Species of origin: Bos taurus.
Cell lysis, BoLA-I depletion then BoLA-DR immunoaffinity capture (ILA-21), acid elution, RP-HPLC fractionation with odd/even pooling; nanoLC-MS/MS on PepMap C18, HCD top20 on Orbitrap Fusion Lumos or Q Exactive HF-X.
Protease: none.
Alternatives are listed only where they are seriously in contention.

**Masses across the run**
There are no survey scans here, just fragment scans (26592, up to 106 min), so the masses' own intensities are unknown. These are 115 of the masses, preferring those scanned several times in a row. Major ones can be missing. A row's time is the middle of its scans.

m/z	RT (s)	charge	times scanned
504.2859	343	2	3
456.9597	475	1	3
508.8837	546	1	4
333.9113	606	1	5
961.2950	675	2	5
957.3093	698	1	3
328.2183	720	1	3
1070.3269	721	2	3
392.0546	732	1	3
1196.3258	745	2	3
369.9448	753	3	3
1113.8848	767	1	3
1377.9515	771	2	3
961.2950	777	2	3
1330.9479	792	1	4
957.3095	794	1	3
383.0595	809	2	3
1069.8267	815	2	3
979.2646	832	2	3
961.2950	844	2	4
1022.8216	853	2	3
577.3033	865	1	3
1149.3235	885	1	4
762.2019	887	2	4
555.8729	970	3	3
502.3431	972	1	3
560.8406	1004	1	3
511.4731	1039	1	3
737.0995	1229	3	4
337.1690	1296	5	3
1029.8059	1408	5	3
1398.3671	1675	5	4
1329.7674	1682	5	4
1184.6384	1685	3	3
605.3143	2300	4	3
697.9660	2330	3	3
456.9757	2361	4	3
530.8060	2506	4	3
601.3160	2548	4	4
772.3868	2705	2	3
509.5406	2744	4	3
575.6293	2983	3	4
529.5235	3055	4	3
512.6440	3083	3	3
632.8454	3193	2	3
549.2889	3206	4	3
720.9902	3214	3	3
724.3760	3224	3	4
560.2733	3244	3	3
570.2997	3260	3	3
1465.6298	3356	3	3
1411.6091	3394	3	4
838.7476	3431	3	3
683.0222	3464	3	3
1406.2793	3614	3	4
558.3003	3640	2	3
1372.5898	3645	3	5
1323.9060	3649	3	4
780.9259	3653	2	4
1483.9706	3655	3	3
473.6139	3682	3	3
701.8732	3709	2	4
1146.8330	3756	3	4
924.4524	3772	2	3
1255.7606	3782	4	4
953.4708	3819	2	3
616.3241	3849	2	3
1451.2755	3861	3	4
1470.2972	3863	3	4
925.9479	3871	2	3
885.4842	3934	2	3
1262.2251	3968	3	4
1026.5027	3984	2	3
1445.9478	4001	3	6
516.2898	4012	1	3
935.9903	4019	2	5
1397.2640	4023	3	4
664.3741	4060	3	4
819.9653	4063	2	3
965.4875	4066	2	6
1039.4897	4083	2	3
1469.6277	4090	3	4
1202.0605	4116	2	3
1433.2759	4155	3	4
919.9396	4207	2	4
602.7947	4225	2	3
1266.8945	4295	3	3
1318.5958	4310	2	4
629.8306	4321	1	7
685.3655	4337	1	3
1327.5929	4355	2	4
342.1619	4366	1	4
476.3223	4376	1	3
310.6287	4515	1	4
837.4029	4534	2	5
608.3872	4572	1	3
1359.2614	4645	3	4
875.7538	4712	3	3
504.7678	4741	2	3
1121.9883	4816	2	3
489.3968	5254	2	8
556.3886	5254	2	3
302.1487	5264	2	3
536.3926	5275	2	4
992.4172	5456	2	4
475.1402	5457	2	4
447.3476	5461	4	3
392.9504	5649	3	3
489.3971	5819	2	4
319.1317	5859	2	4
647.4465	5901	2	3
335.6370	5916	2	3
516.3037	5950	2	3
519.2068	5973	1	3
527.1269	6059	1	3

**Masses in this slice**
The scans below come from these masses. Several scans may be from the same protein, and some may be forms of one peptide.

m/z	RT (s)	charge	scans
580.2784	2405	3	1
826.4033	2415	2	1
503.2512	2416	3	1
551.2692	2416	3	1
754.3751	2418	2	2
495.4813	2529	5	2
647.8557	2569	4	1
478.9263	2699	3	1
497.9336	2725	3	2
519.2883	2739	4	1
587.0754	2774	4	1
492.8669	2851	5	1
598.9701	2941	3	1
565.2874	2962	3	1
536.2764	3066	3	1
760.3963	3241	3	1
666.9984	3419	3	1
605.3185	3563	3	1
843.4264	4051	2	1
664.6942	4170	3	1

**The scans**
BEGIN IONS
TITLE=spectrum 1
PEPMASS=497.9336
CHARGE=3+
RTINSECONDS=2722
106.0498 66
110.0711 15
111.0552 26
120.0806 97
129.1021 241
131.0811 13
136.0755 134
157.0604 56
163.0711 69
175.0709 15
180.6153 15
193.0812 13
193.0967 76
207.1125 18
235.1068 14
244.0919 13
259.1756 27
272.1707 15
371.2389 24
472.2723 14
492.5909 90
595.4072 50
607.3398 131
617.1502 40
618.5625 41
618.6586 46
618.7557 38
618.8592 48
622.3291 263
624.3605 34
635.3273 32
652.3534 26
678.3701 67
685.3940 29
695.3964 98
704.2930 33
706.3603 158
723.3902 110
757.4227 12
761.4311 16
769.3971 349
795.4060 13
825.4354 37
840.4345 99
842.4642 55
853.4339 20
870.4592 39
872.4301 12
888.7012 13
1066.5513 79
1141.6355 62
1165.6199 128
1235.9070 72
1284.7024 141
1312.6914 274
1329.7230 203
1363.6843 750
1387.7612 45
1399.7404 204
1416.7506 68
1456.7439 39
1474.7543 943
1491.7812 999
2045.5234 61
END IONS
Matched peaks:
1491.7812 → precursor
1363.6843 → y12
769.3971 → y7
1312.6914 → b11-NH3
622.3291 → y6
1329.7230 → b11
706.3603 → b6-NH3
136.0755 → immonium Y
1165.6199 → b10-NH3
723.3902 → b6
840.4345 → y8
695.3964 → a6
120.0806 → immonium F
1066.5513 → b9-NH3
163.0711 → y2
1416.7506 → b12
842.4642 → a7
870.4592 → b7
624.3605 → a5
635.3273 → b5-NH3
652.3534 → b5
853.4339 → b7-NH3
207.1125 → internal YA-CO
235.1068 → internal YA
ID: KGRFYAFGRVFSG (very strong, 99%)
Protein: Elongation factor 2 (EEF2, Q3SYU2)

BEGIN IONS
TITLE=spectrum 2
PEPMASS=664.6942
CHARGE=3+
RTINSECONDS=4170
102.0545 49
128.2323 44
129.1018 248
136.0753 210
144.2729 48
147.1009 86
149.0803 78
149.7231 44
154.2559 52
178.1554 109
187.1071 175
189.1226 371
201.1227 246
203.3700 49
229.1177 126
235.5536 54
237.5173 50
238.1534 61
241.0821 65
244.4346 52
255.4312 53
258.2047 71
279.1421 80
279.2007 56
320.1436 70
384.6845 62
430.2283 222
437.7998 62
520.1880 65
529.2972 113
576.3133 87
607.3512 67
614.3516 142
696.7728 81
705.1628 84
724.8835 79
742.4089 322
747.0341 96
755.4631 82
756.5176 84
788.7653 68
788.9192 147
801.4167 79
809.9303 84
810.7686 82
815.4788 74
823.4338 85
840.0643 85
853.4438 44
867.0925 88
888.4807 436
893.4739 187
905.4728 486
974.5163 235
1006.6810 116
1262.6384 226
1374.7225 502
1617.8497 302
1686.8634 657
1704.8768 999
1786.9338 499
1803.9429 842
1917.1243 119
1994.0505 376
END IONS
Matched peaks:
1704.8768 → b15
1803.9429 → b16
1686.8634 → b15-H2O
1374.7225 → b12
1786.9338 → b16-NH3
905.4728 → b8
189.1226 → y2
742.4089 → b7
1617.8497 → b14
201.1227 → a2
974.5163 → y9
430.2283 → internal KDSV
136.0753 → immonium Y
893.4739 → b16-H2O++
187.1071 → internal SV
614.3516 → b6
229.1177 → b2
823.4338 → y15-NH3++
102.0545 → immonium E
ID: DITKGVQYLNEIKDSVVA (very strong, 99%)
Protein: Elongation factor 2 (EEF2, Q3SYU2)

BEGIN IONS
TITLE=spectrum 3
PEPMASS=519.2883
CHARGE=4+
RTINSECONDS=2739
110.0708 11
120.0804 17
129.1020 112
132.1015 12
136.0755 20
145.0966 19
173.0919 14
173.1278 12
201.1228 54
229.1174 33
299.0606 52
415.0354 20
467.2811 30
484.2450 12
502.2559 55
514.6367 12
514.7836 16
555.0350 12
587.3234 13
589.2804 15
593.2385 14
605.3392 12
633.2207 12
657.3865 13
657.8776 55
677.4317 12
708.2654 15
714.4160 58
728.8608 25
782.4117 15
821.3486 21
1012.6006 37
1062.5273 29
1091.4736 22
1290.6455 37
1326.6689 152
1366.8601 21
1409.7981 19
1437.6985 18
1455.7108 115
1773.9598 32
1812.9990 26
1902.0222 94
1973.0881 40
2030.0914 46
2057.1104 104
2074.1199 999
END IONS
Matched peaks:
2074.1199 → precursor
1902.0222 → y16
1973.0881 → y17
1290.6455 → y11
1012.6006 → b9
1062.5273 → y9
1812.9990 → b16
1366.8601 → b12
821.3486 → y7
145.0966 → a2
514.7836 → precursor-H2O++++
708.2654 → y6
589.2804 → y10++
593.2385 → y5
173.0919 → b2
ID: TAKLIEKLDIKLDSEDKD (very strong, 99%)
Protein: Elongation factor 2 (EEF2, Q3SYU2)

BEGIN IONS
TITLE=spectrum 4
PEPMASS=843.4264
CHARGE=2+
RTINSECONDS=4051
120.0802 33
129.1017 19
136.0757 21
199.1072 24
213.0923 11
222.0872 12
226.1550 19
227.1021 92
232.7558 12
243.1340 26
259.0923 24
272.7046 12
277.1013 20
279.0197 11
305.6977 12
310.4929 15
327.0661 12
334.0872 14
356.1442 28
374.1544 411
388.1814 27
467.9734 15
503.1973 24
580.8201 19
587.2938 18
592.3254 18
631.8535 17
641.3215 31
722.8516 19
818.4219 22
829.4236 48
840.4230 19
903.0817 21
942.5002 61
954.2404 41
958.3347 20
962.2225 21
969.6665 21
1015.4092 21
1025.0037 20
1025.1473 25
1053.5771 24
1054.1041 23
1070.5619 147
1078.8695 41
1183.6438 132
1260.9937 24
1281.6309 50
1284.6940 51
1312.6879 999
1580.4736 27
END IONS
Matched peaks:
1312.6879 → b11
374.1544 → y3
1070.5619 → b9
1183.6438 → b10
227.1021 → internal EP
942.5002 → b8
1284.6940 → a11
829.4236 → b7
356.1442 → y3-H2O
243.1340 → internal LE
503.1973 → y4
199.1072 → internal EP-CO
259.0923 → y2-H2O
277.1013 → y2
592.3254 → b10++
587.2938 → b5
ID: MDRALLELQLEPEE (very strong, 99%)
Protein: Elongation factor 2 (EEF2, Q3SYU2)

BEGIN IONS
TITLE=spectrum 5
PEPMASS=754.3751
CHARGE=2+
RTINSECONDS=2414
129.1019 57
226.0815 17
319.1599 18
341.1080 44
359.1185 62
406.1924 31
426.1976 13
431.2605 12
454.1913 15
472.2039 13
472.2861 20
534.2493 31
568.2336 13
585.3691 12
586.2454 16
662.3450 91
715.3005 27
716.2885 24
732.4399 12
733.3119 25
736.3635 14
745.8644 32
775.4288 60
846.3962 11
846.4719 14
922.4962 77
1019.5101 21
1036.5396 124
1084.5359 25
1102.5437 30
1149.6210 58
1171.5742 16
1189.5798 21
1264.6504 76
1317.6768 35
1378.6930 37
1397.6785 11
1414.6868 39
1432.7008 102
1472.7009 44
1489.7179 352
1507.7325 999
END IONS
Matched peaks:
1507.7325 → precursor
1036.5396 → y9
1432.7008 → b12
662.3450 → y6
922.4962 → y8
1264.6504 → y11
359.1185 → b3
775.4288 → y7
1149.6210 → y10
341.1080 → b3-H2O
1414.6868 → b12-H2O
1378.6930 → y12
1317.6768 → b11
745.8644 → precursor-NH3++
534.2493 → y5
406.1924 → y4
1102.5437 → b9
715.3005 → b6-H2O
1084.5359 → b9-H2O
733.3119 → b6
716.2885 → b6-NH3
1189.5798 → b10
1019.5101 → y9-NH3
472.2861 → internal KQSK
319.1599 → y3
226.0815 → b2-H2O
1171.5742 → b10-H2O
586.2454 → b5
454.1913 → b4-H2O
568.2336 → b5-H2O
472.2039 → b4
846.3962 → b7
ID: ENDLNFIKQSKDG (very strong, 99%)
Protein: Elongation factor 2 (EEF2, Q3SYU2)

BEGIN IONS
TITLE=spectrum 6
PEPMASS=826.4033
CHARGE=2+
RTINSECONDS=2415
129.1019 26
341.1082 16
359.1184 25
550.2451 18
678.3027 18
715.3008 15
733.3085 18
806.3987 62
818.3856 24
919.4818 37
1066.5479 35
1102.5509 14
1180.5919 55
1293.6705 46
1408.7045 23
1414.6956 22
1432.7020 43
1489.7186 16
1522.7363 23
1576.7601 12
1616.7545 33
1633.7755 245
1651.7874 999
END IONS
Against scan 5, this peptide measures about 144.06 Da heavier. Recurring here: that scan's b3, b6, b9 and b12. Shifted by that mass: scan 5's y4 to 550.2451 (y6 here), y5 to 678.3027 (y7 here), y6 to 806.3987 (y8 here), y7 to 919.4818 (y9 here), y8 to 1066.5479 (y10 here).
Matched peaks:
1651.7874 → precursor
806.3987 → y8
1180.5919 → y11
1293.6705 → y12
1432.7020 → b12
919.4818 → y9
1066.5479 → y10
359.1184 → b3
1522.7363 → y14
1408.7045 → y13
1414.6956 → b12-H2O
678.3027 → y7
550.2451 → y6
733.3085 → b6
1489.7186 → b13
341.1082 → b3-H2O
715.3008 → b6-H2O
1102.5509 → b9
1576.7601 → b14
ID: ENDLNFIKQSKDGSG (very strong, 99%)
Protein: Elongation factor 2 (EEF2, Q3SYU2)

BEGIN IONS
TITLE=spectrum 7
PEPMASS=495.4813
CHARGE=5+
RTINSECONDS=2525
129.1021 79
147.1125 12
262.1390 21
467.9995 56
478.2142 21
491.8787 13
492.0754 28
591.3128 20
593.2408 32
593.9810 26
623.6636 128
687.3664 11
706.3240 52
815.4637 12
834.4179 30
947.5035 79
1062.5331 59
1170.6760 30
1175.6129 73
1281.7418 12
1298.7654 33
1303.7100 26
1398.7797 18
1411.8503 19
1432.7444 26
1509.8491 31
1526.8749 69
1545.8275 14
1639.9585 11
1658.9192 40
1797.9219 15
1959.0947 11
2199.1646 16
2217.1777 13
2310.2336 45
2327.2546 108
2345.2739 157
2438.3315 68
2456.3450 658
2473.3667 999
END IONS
Matched peaks:
2473.3667 → precursor
2345.2739 → y20
2327.2546 → b20
129.1021 → b2++
947.5035 → y8
1175.6129 → y10
1526.8749 → b13
1062.5331 → y9
706.3240 → y6
2310.2336 → b20-NH3
1658.9192 → y14
1298.7654 → b11
593.2408 → y5
1509.8491 → b13-NH3
834.4179 → y7
1170.6760 → b10
492.0754 → precursor-NH3^5
1303.7100 → y11
1432.7444 → y12
262.1390 → y2
478.2142 → y4
1411.8503 → b12
2199.1646 → y19-H2O
1545.8275 → y13
491.8787 → precursor-H2O^5
2217.1777 → y19
1281.7418 → b11-NH3
815.4637 → b7
147.1125 → y1
1639.9585 → b14
1959.0947 → y17
687.3664 → b6
ID: KKEETAKLIEKLDIKLDSEDK (very strong, 99%)
Protein: Elongation factor 2 (EEF2, Q3SYU2)

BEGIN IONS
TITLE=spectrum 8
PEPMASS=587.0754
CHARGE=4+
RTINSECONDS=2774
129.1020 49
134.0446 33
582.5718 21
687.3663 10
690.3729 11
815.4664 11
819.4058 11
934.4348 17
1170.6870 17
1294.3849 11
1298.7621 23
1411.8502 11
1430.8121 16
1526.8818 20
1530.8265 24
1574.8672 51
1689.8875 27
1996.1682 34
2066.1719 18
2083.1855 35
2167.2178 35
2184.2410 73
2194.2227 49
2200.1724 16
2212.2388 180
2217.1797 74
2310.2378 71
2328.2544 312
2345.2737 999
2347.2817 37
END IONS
Against scan 7, this peptide measures about 128.10 Da lighter. The peaks in common include scan 7's b2++, b6, b7, b11, b12 and b13. Moved by the same mass: scan 7's y2 to 134.0446 (y1 here), y8 to 819.4058 (y7 here), y9 to 934.4348 (y8 here), y14 to 1530.8265 (y13 here), y20 to 2217.1797 (y19 here).
Matched peaks:
2345.2737 → precursor
2212.2388 → b19
2217.1797 → y19
2184.2410 → a19
129.1020 → b2++
2194.2227 → b19-H2O
2083.1855 → b18
1996.1682 → b17
134.0446 → y1
1530.8265 → y13
1298.7621 → b11
582.5718 → precursor-H2O++++
1526.8818 → b13
2066.1719 → b18-NH3
934.4348 → y8
2200.1724 → y19-NH3
819.4058 → y7
815.4664 → b7
1411.8502 → b12
687.3663 → b6
ID: KKEETAKLIEKLDIKLDSED (very strong, 99%)
Protein: Elongation factor 2 (EEF2, Q3SYU2)

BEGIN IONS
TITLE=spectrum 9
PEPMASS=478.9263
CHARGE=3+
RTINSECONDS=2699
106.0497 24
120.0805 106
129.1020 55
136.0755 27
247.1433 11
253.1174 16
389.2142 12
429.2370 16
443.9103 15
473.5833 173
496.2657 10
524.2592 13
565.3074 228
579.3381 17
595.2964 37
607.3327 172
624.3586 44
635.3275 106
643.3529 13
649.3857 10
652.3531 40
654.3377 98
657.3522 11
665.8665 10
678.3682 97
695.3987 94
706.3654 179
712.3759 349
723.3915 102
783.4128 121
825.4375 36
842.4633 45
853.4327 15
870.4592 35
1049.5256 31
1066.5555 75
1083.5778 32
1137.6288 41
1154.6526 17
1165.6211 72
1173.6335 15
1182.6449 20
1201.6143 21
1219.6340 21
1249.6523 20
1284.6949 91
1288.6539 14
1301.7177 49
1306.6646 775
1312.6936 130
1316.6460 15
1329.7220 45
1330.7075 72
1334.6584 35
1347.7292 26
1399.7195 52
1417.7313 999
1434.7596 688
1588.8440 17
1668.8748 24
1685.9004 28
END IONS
Compared with scan 1, this peptide measures about 57.02 Da lighter. Shared peaks include that scan's b5, b6, b7 and b11. Moved by the same mass: that scan's y2 to 106.0497 (y1 here), y6 to 565.3074 (y5 here), y7 to 712.3759 (y6 here), y8 to 783.4128 (y7 here), y12 to 1306.6646 (y11 here).
Matched peaks:
1306.6646 → y11
1434.7596 → precursor
712.3759 → y6
565.3074 → y5
706.3654 → b6-NH3
1312.6936 → b11-NH3
783.4128 → y7
120.0805 → immonium F
635.3275 → b5-NH3
723.3915 → b6
695.3987 → a6
1066.5555 → b9-NH3
1165.6211 → b10-NH3
1301.7177 → a11
1329.7220 → b11
842.4633 → a7
624.3586 → a5
652.3531 → b5
870.4592 → b7
1083.5778 → b9
136.0755 → immonium Y
106.0497 → y1
1182.6449 → b10
1249.6523 → y10
1154.6526 → a10
253.1174 → y2
853.4327 → b7-NH3
1288.6539 → y11-H2O
524.2592 → internal GRFY
247.1433 → internal VF
ID: KGRFYAFGRVFS (very strong, 99%)
Protein: Elongation factor 2 (EEF2, Q3SYU2)

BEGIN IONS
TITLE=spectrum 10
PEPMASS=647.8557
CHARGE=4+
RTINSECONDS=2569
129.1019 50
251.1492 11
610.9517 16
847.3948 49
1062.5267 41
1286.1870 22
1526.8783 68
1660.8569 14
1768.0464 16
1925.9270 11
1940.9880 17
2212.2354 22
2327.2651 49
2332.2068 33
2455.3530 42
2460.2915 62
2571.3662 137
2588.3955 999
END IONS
Against scan 7, this peptide measures about 115.02 Da heavier. The peaks in common include that scan's b2++, b13 and b20. Shifted by that mass: scan 7's y8 to 1062.5267 (y9 here), y13 to 1660.8569 (y14 here), y19 to 2332.2068 (y20 here), y20 to 2460.2915 (y21 here).
Matched peaks:
2588.3955 → precursor
1526.8783 → b13
2460.2915 → y21
129.1019 → b2++
2327.2651 → b20
2455.3530 → b21
1062.5267 → y9
2332.2068 → y20
2212.2354 → b19
1768.0464 → b15
1660.8569 → y14
ID: KKEETAKLIEKLDIKLDSEDKD (strong, 90%)
Protein: Elongation factor 2 (EEF2, Q3SYU2)

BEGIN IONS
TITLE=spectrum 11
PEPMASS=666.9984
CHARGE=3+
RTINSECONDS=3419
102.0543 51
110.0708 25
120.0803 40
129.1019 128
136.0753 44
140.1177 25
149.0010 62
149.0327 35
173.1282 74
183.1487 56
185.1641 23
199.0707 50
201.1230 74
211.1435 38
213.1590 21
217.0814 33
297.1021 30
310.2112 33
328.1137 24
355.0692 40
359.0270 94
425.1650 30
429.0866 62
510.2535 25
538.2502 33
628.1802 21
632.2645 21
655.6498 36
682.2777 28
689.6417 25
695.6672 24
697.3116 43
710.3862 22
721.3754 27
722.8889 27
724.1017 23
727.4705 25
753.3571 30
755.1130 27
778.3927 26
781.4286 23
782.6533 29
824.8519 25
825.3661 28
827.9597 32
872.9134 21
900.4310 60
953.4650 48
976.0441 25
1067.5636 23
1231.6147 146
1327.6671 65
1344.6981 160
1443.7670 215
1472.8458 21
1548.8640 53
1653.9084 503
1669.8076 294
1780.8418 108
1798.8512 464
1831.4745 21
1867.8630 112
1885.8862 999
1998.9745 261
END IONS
Matched peaks:
1885.8862 → y17
1798.8512 → y16
1669.8076 → y15
1998.9745 → precursor
1867.8630 → y17-H2O
1780.8418 → y16-H2O
201.1230 → b2
173.1282 → a2
1327.6671 → y12
102.0543 → immonium E
953.4650 → y9
697.3116 → y7
120.0803 → immonium F
825.3661 → y8
778.3927 → y14++
ID: LSENDLNFIKQSKDGSGF (strong, 90%)
Protein: Elongation factor 2 (EEF2, Q3SYU2)
Likely interfering peptide: ESEPIVIYDKEYLSKVS/3 at m/z 667.01, with b2 217.0814, y10 1231.6147, y11 1344.6981, y12 1443.7670, y14 1653.9084

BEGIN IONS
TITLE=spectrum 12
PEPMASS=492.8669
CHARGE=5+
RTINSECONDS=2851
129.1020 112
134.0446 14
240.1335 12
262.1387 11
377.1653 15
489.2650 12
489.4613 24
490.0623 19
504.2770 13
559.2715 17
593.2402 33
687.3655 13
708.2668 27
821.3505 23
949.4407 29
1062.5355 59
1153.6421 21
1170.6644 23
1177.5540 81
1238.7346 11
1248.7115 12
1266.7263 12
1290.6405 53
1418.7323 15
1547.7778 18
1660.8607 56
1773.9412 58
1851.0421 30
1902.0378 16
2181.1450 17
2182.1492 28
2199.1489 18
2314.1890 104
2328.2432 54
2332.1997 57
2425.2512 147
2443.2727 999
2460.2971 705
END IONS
Against scan 10, this peptide measures about 128.10 Da lighter. Recurring here: that scan's y9, y14 and y20.
Matched peaks:
2460.2971 → precursor
2314.1890 → y20-H2O
1177.5540 → y10
1062.5355 → y9
1773.9412 → y15
2332.1997 → y20
1660.8607 → y14
1290.6405 → y11
593.2402 → y5
1851.0421 → b16-NH3
949.4407 → y8
2182.1492 → b19-NH3
708.2668 → y6
489.4613 → precursor-NH3^5
821.3505 → y7
1170.6644 → b10
1153.6421 → b10-NH3
1547.7778 → y13
2181.1450 → b19-H2O
559.2715 → b5
1902.0378 → y16
377.1653 → y3
1418.7323 → y12
134.0446 → y1
687.3655 → b6
1266.7263 → b11-NH3
240.1335 → b2-H2O
489.2650 → precursor-H2O^5
262.1387 → y2
ID: KEETAKLIEKLDIKLDSEDKD (very strong, 99%)
Protein: Elongation factor 2 (EEF2, Q3SYU2)

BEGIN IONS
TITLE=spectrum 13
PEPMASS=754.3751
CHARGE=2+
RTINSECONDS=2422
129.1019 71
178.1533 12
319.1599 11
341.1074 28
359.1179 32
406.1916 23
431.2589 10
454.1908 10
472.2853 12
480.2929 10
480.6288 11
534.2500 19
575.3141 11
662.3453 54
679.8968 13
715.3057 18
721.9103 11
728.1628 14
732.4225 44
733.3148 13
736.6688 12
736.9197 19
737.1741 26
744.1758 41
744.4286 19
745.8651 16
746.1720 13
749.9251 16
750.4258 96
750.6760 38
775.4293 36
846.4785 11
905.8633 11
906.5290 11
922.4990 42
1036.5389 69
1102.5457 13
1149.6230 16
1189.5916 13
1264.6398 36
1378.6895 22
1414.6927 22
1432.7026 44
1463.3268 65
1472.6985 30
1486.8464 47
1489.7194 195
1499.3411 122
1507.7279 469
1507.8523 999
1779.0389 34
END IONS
The same precursor as scan 5 and at about the same time. The peaks in common include that scan's y5, y6, y7, y8, y9, y10, y11 and y12.
Matched peaks:
1507.7279 → precursor
1036.5389 → y9
662.3453 → y6
1432.7026 → b12
922.4990 → y8
1264.6398 → y11
775.4293 → y7
359.1179 → b3
341.1074 → b3-H2O
406.1916 → y4
1378.6895 → y12
1414.6927 → b12-H2O
534.2500 → y5
715.3057 → b6-H2O
1149.6230 → y10
733.3148 → b6
1189.5916 → b10
1102.5457 → b9
575.3141 → y10++
319.1599 → y3
454.1908 → b4-H2O
ID: ENDLNFIKQSKDG (very strong, 99%)
Protein: Elongation factor 2 (EEF2, Q3SYU2)

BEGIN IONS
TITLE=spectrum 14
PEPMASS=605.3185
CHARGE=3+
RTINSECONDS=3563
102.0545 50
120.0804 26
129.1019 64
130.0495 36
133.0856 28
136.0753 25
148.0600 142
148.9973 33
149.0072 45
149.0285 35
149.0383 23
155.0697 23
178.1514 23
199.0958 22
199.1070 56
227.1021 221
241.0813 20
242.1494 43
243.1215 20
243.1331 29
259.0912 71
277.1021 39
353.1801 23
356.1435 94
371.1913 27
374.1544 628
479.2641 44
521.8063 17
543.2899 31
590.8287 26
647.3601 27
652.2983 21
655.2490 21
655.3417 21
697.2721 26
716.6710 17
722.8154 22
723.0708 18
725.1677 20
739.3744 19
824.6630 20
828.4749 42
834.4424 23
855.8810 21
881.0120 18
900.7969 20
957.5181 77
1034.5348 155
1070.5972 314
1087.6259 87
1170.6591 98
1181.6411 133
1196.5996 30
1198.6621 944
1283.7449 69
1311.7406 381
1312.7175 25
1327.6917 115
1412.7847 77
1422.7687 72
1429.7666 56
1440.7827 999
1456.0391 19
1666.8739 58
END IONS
Against scan 4, this peptide measures about 128.10 Da heavier. Recurring here: scan 4's y2 and y3. Moved by the same mass: that scan's b7 to 957.5181 (b8 here), b8 to 1070.5972 (b9 here), b9 to 1198.6621 (b10 here), b10 to 1311.7406 (b11 here), b11 to 1440.7827 (b12 here).
Matched peaks:
1440.7827 → b12
1198.6621 → b10
374.1544 → y3
1311.7406 → b11
1070.5972 → b9
227.1021 → internal EP
148.0600 → y1
1181.6411 → b10-NH3
1170.6591 → a10
356.1435 → y3-H2O
957.5181 → b8
1412.7847 → a12
1422.7687 → b12-H2O
259.0912 → y2-H2O
1283.7449 → a11
1666.8739 → b14
199.1070 → internal EP-CO
102.0545 → immonium E
479.2641 → b8++
242.1494 → internal LQ
828.4749 → b7
277.1021 → y2
130.0495 → y1-H2O
243.1331 → internal LE
371.1913 → internal ELQ
590.8287 → b10-H2O++
353.1801 → internal ELQ-H2O
ID: KMDRALLELQLEPEE (very strong, 99%)
Protein: Elongation factor 2 (EEF2, Q3SYU2)

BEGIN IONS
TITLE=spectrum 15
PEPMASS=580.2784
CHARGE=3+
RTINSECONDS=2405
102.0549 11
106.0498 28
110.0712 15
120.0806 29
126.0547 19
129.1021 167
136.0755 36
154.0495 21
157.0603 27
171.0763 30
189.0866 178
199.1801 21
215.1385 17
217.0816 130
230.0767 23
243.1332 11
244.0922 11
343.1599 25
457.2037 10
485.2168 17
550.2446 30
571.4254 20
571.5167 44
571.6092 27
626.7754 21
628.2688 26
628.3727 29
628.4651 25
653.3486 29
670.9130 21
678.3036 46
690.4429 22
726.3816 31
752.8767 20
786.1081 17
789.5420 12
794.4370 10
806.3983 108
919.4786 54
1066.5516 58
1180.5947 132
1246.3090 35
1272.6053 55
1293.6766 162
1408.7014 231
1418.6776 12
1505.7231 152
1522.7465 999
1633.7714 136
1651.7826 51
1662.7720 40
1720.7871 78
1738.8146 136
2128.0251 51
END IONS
Against scan 6, the neutral mass is about 87.02 Da heavier. Shared peaks include scan 6's y7, y8, y9, y10, y11, y12, y13 and y14.
Matched peaks:
1522.7465 → y14
1408.7014 → y13
189.0866 → a2
1293.6766 → y12
1505.7231 → y14-NH3
1633.7714 → y15-H2O
1738.8146 → precursor
1180.5947 → y11
217.0816 → b2
806.3983 → y8
1066.5516 → y10
919.4786 → y9
1651.7826 → y15
678.3036 → y7
550.2446 → y6
120.0806 → immonium F
343.1599 → internal NDL
230.0767 → internal ND
752.8767 → y14-H2O++
102.0549 → immonium E
244.0922 → internal EN
457.2037 → internal NDLN
ID: SENDLNFIKQSKDGSG (very strong, 99%)
Protein: Elongation factor 2 (EEF2, Q3SYU2)

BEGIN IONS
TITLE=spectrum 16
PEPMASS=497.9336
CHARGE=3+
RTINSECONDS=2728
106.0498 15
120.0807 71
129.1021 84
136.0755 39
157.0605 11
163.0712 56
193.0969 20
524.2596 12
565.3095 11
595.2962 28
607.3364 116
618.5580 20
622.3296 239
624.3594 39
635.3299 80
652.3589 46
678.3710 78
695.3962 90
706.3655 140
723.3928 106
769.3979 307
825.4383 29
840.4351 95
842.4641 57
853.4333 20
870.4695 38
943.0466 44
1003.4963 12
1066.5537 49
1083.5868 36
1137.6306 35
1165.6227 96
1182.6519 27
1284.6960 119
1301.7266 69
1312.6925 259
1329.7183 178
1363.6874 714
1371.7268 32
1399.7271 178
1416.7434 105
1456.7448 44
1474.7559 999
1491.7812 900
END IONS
Same precursor as scan 1 and at about the same time. Recurring here: scan 1's b6, b11, b12, y2, y6, y7, y8 and y12.
Matched peaks:
1491.7812 → precursor
1363.6874 → y12
769.3979 → y7
1312.6925 → b11-NH3
622.3296 → y6
1399.7271 → b12-NH3
1329.7183 → b11
706.3655 → b6-NH3
723.3928 → b6
1416.7434 → b12
1165.6227 → b10-NH3
840.4351 → y8
695.3962 → a6
635.3299 → b5-NH3
120.0807 → immonium F
1301.7266 → a11
163.0712 → y2
1066.5537 → b9-NH3
652.3589 → b5
624.3594 → a5
136.0755 → immonium Y
1083.5868 → b9
1182.6519 → b10
853.4333 → b7-NH3
1003.4963 → y9
524.2596 → internal GRFY
565.3095 → y5
ID: KGRFYAFGRVFSG (very strong, 99%)
Protein: Elongation factor 2 (EEF2, Q3SYU2)

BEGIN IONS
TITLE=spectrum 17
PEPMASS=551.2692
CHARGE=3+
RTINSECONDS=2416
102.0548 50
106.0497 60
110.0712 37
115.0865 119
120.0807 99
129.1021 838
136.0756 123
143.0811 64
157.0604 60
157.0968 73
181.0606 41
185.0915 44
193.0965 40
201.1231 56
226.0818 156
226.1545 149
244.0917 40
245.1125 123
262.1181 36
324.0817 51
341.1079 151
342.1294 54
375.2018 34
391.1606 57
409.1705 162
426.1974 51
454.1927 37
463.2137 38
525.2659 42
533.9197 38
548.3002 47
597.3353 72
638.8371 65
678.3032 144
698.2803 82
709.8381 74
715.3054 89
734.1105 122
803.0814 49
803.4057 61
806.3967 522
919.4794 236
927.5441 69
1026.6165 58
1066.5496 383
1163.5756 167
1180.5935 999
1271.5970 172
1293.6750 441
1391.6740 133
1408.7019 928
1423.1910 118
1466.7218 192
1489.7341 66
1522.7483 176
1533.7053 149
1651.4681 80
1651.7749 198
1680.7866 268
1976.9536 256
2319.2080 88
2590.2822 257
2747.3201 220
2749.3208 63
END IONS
The same neutral mass as scan 6, in a different charge state and at about the same time. Shared peaks include that scan's y7, y8, y9, y10, y11, y12, y13 and y14.
Matched peaks:
1180.5935 → y11
1408.7019 → y13
806.3967 → y8
1293.6750 → y12
1066.5496 → y10
919.4794 → y9
1522.7483 → y14
1163.5756 → y11-NH3
226.0818 → b2-H2O
341.1079 → b3-H2O
678.3032 → y7
1391.6740 → y13-NH3
120.0807 → immonium F
715.3054 → b6-H2O
1489.7341 → b13
102.0548 → a1
525.2659 → y10-NH3++
244.0917 → b2
463.2137 → y5
454.1927 → b4-H2O
262.1181 → internal NF
375.2018 → internal LNF
ID: ENDLNFIKQSKDGSG (very strong, 99%)
Protein: Elongation factor 2 (EEF2, Q3SYU2)

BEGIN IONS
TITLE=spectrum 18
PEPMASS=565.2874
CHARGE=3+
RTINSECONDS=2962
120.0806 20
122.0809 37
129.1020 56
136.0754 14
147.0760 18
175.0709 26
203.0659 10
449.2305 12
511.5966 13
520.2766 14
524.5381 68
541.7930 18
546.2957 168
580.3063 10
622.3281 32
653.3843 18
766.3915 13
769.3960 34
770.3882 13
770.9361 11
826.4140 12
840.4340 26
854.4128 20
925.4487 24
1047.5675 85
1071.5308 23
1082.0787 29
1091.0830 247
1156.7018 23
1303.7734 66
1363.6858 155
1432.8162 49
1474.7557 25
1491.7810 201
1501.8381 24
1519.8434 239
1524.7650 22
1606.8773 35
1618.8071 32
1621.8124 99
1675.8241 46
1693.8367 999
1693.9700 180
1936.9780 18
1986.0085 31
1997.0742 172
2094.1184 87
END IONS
Compared with scan 1, the neutral mass is about 202.06 Da heavier. The peaks in common include scan 1's y6, y7, y8 and y12. Shifted by that mass: scan 1's b5 to 854.4128 (b7 here), b6 to 925.4487 (b8 here), b12 to 1618.8071 (b14 here).
Matched peaks:
1693.8367 → precursor
1491.7810 → y13
1363.6858 → y12
769.3960 → y7
622.3281 → y6
1618.8071 → b14
840.4340 → y8
175.0709 → a2
1474.7557 → y13-NH3
925.4487 → b8
854.4128 → b7
120.0806 → immonium F
136.0754 → immonium Y
766.3915 → b13++
826.4140 → a7
203.0659 → b2
ID: SDKGRFYAFGRVFSG (very strong, 99%)
Protein: Elongation factor 2 (EEF2, Q3SYU2)

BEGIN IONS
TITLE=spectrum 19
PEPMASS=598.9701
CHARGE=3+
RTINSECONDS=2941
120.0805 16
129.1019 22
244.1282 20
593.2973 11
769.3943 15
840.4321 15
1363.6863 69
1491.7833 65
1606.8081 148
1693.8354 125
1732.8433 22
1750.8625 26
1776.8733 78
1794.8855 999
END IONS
Relative to scan 18, this peptide measures about 101.05 Da heavier. The peaks in common include that scan's y7, y8, y12 and y13.
Matched peaks:
1794.8855 → precursor
1606.8081 → y14
1693.8354 → y15
1363.6863 → y12
1491.7833 → y13
120.0805 → immonium F
840.4321 → y8
769.3943 → y7
ID: TSDKGRFYAFGRVFSG (strong, 90%)
Protein: Elongation factor 2 (EEF2, Q3SYU2)

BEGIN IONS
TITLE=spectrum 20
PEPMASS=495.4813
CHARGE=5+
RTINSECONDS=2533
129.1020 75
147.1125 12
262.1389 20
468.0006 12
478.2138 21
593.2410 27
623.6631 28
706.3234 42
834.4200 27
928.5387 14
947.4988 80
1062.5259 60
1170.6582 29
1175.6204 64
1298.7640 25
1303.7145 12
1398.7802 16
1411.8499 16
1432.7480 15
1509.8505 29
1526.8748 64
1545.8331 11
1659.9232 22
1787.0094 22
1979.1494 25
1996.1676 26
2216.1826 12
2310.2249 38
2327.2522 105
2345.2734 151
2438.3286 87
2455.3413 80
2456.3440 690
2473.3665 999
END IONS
Same precursor as scan 7 and at about the same time. Recurring here: that scan's y7, y8, y9, y10, y11, y12, y13 and y20.
Matched peaks:
2473.3665 → precursor
2345.2734 → y20
2327.2522 → b20
947.4988 → y8
129.1020 → b2++
1526.8748 → b13
1175.6204 → y10
1062.5259 → y9
706.3234 → y6
2310.2249 → b20-NH3
1170.6582 → b10
1509.8505 → b13-NH3
834.4200 → y7
593.2410 → y5
1996.1676 → b17
1298.7640 → b11
1979.1494 → b17-NH3
1787.0094 → y15
478.2138 → y4
262.1389 → y2
1411.8499 → b12
1432.7480 → y12
928.5387 → b8
1303.7145 → y11
147.1125 → y1
1545.8331 → y13
ID: KKEETAKLIEKLDIKLDSEDK (very strong, 99%)
Protein: Elongation factor 2 (EEF2, Q3SYU2)

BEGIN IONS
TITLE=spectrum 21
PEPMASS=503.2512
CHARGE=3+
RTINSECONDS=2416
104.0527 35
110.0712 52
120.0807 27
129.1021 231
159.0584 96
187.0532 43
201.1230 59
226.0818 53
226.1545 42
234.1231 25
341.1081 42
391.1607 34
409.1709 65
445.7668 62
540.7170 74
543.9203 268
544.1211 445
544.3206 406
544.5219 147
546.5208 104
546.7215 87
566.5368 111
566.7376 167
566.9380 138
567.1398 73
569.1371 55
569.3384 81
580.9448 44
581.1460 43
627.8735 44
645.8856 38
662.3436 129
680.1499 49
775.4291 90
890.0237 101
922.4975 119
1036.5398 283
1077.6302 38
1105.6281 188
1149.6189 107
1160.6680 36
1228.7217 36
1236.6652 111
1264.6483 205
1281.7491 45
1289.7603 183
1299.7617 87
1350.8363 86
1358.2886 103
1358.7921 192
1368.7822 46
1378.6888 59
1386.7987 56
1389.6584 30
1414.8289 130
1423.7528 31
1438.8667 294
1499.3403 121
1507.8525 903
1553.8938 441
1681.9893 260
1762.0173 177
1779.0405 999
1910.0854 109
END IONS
The same neutral mass as scan 5, at another charge and at about the same time. The peaks in common include scan 5's y6, y7, y8, y9, y10, y11 and y12.
Matched peaks:
1036.5398 → y9
1264.6483 → y11
662.3436 → y6
922.4975 → y8
1149.6189 → y10
775.4291 → y7
1378.6888 → y12
226.0818 → b2-H2O
341.1081 → b3-H2O
120.0807 → immonium F
ID: ENDLNFIKQSKDG (strong, 90%)
Protein: Elongation factor 2 (EEF2, Q3SYU2)

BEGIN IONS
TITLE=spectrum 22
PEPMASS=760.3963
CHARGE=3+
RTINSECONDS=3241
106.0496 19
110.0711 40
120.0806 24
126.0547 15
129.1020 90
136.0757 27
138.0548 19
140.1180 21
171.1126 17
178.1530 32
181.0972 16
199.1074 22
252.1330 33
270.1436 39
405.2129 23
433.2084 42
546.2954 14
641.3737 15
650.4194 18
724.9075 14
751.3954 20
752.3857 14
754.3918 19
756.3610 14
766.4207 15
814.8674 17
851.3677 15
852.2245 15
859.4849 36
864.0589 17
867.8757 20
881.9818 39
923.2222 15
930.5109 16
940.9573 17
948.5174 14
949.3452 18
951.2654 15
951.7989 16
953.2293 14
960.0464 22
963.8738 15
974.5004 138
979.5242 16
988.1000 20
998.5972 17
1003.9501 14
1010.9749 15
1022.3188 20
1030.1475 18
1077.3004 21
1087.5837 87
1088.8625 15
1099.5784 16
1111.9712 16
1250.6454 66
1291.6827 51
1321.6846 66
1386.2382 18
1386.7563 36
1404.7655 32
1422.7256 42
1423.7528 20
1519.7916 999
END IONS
Matched peaks: no assignments
ID: unassigned

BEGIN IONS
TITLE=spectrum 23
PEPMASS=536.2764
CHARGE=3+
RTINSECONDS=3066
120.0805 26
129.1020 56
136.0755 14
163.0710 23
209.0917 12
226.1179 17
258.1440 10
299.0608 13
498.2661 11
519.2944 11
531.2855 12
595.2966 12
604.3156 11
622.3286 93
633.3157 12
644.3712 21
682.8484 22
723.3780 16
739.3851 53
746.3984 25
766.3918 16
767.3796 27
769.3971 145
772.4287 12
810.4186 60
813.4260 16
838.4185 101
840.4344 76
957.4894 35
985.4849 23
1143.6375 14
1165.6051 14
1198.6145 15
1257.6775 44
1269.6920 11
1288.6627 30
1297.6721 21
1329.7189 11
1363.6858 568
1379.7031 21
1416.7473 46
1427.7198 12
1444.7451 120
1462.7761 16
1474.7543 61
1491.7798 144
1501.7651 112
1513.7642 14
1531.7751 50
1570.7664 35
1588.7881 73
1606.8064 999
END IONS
Compared with scan 18, the neutral mass is about 87.03 Da lighter. Shared peaks include that scan's y6, y7, y8, y12 and y13. Moved by the same mass: scan 18's b7 to 767.3796 (b6 here), b8 to 838.4185 (b7 here), b14 to 1531.7751 (b13 here).
Matched peaks:
1606.8064 → precursor
1363.6858 → y12
769.3971 → y7
1491.7798 → y13
1444.7451 → b12
838.4185 → b7
622.3286 → y6
840.4344 → y8
1474.7543 → y13-NH3
810.4186 → a7
739.3851 → a6
1531.7751 → b13
1416.7473 → a12
957.4894 → a8
1288.6627 → y11-H2O
767.3796 → b6
120.0805 → immonium F
746.3984 → y13++
985.4849 → b8
163.0710 → y2
1297.6721 → b11
226.1179 → b2-H2O
766.3918 → b13++
1198.6145 → b10
1513.7642 → b13-H2O
136.0755 → immonium Y
1427.7198 → b12-NH3
604.3156 → b5
ID: DKGRFYAFGRVFSG (very strong, 99%)
Protein: Elongation factor 2 (EEF2, Q3SYU2)

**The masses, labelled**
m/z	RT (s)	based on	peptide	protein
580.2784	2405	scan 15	SENDLNFIKQSKDGSG	EEF2
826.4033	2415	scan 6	ENDLNFIKQSKDGSG	EEF2
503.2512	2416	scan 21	ENDLNFIKQSKDG	EEF2
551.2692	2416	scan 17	ENDLNFIKQSKDGSG	EEF2
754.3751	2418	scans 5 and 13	ENDLNFIKQSKDG	EEF2
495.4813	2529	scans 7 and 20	KKEETAKLIEKLDIKLDSEDK	EEF2
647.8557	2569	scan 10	KKEETAKLIEKLDIKLDSEDKD	EEF2
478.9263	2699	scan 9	KGRFYAFGRVFS	EEF2
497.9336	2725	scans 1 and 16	KGRFYAFGRVFSG	EEF2
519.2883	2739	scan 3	TAKLIEKLDIKLDSEDKD	EEF2
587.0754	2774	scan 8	KKEETAKLIEKLDIKLDSED	EEF2
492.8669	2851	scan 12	KEETAKLIEKLDIKLDSEDKD	EEF2
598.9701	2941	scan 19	TSDKGRFYAFGRVFSG	EEF2
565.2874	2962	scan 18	SDKGRFYAFGRVFSG	EEF2
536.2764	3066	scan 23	DKGRFYAFGRVFSG	EEF2
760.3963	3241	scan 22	unknown	-
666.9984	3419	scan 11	LSENDLNFIKQSKDGSGF	EEF2
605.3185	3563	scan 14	KMDRALLELQLEPEE	EEF2
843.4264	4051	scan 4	MDRALLELQLEPEE	EEF2
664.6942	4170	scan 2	DITKGVQYLNEIKDSVVA	EEF2

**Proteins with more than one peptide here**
- Scans 1, 2, 3, 4, 5, 6, 7, 8, 9, 10, 11, 12, 13, 14, 15, 16, 17, 18, 19, 20, 21 and 23: 17 peptides of Elongation factor 2 (EEF2, Q3SYU2). These scans cover residues 81-98, 159-173, 308-329, 404-419 and 664-681 of its 858 residues.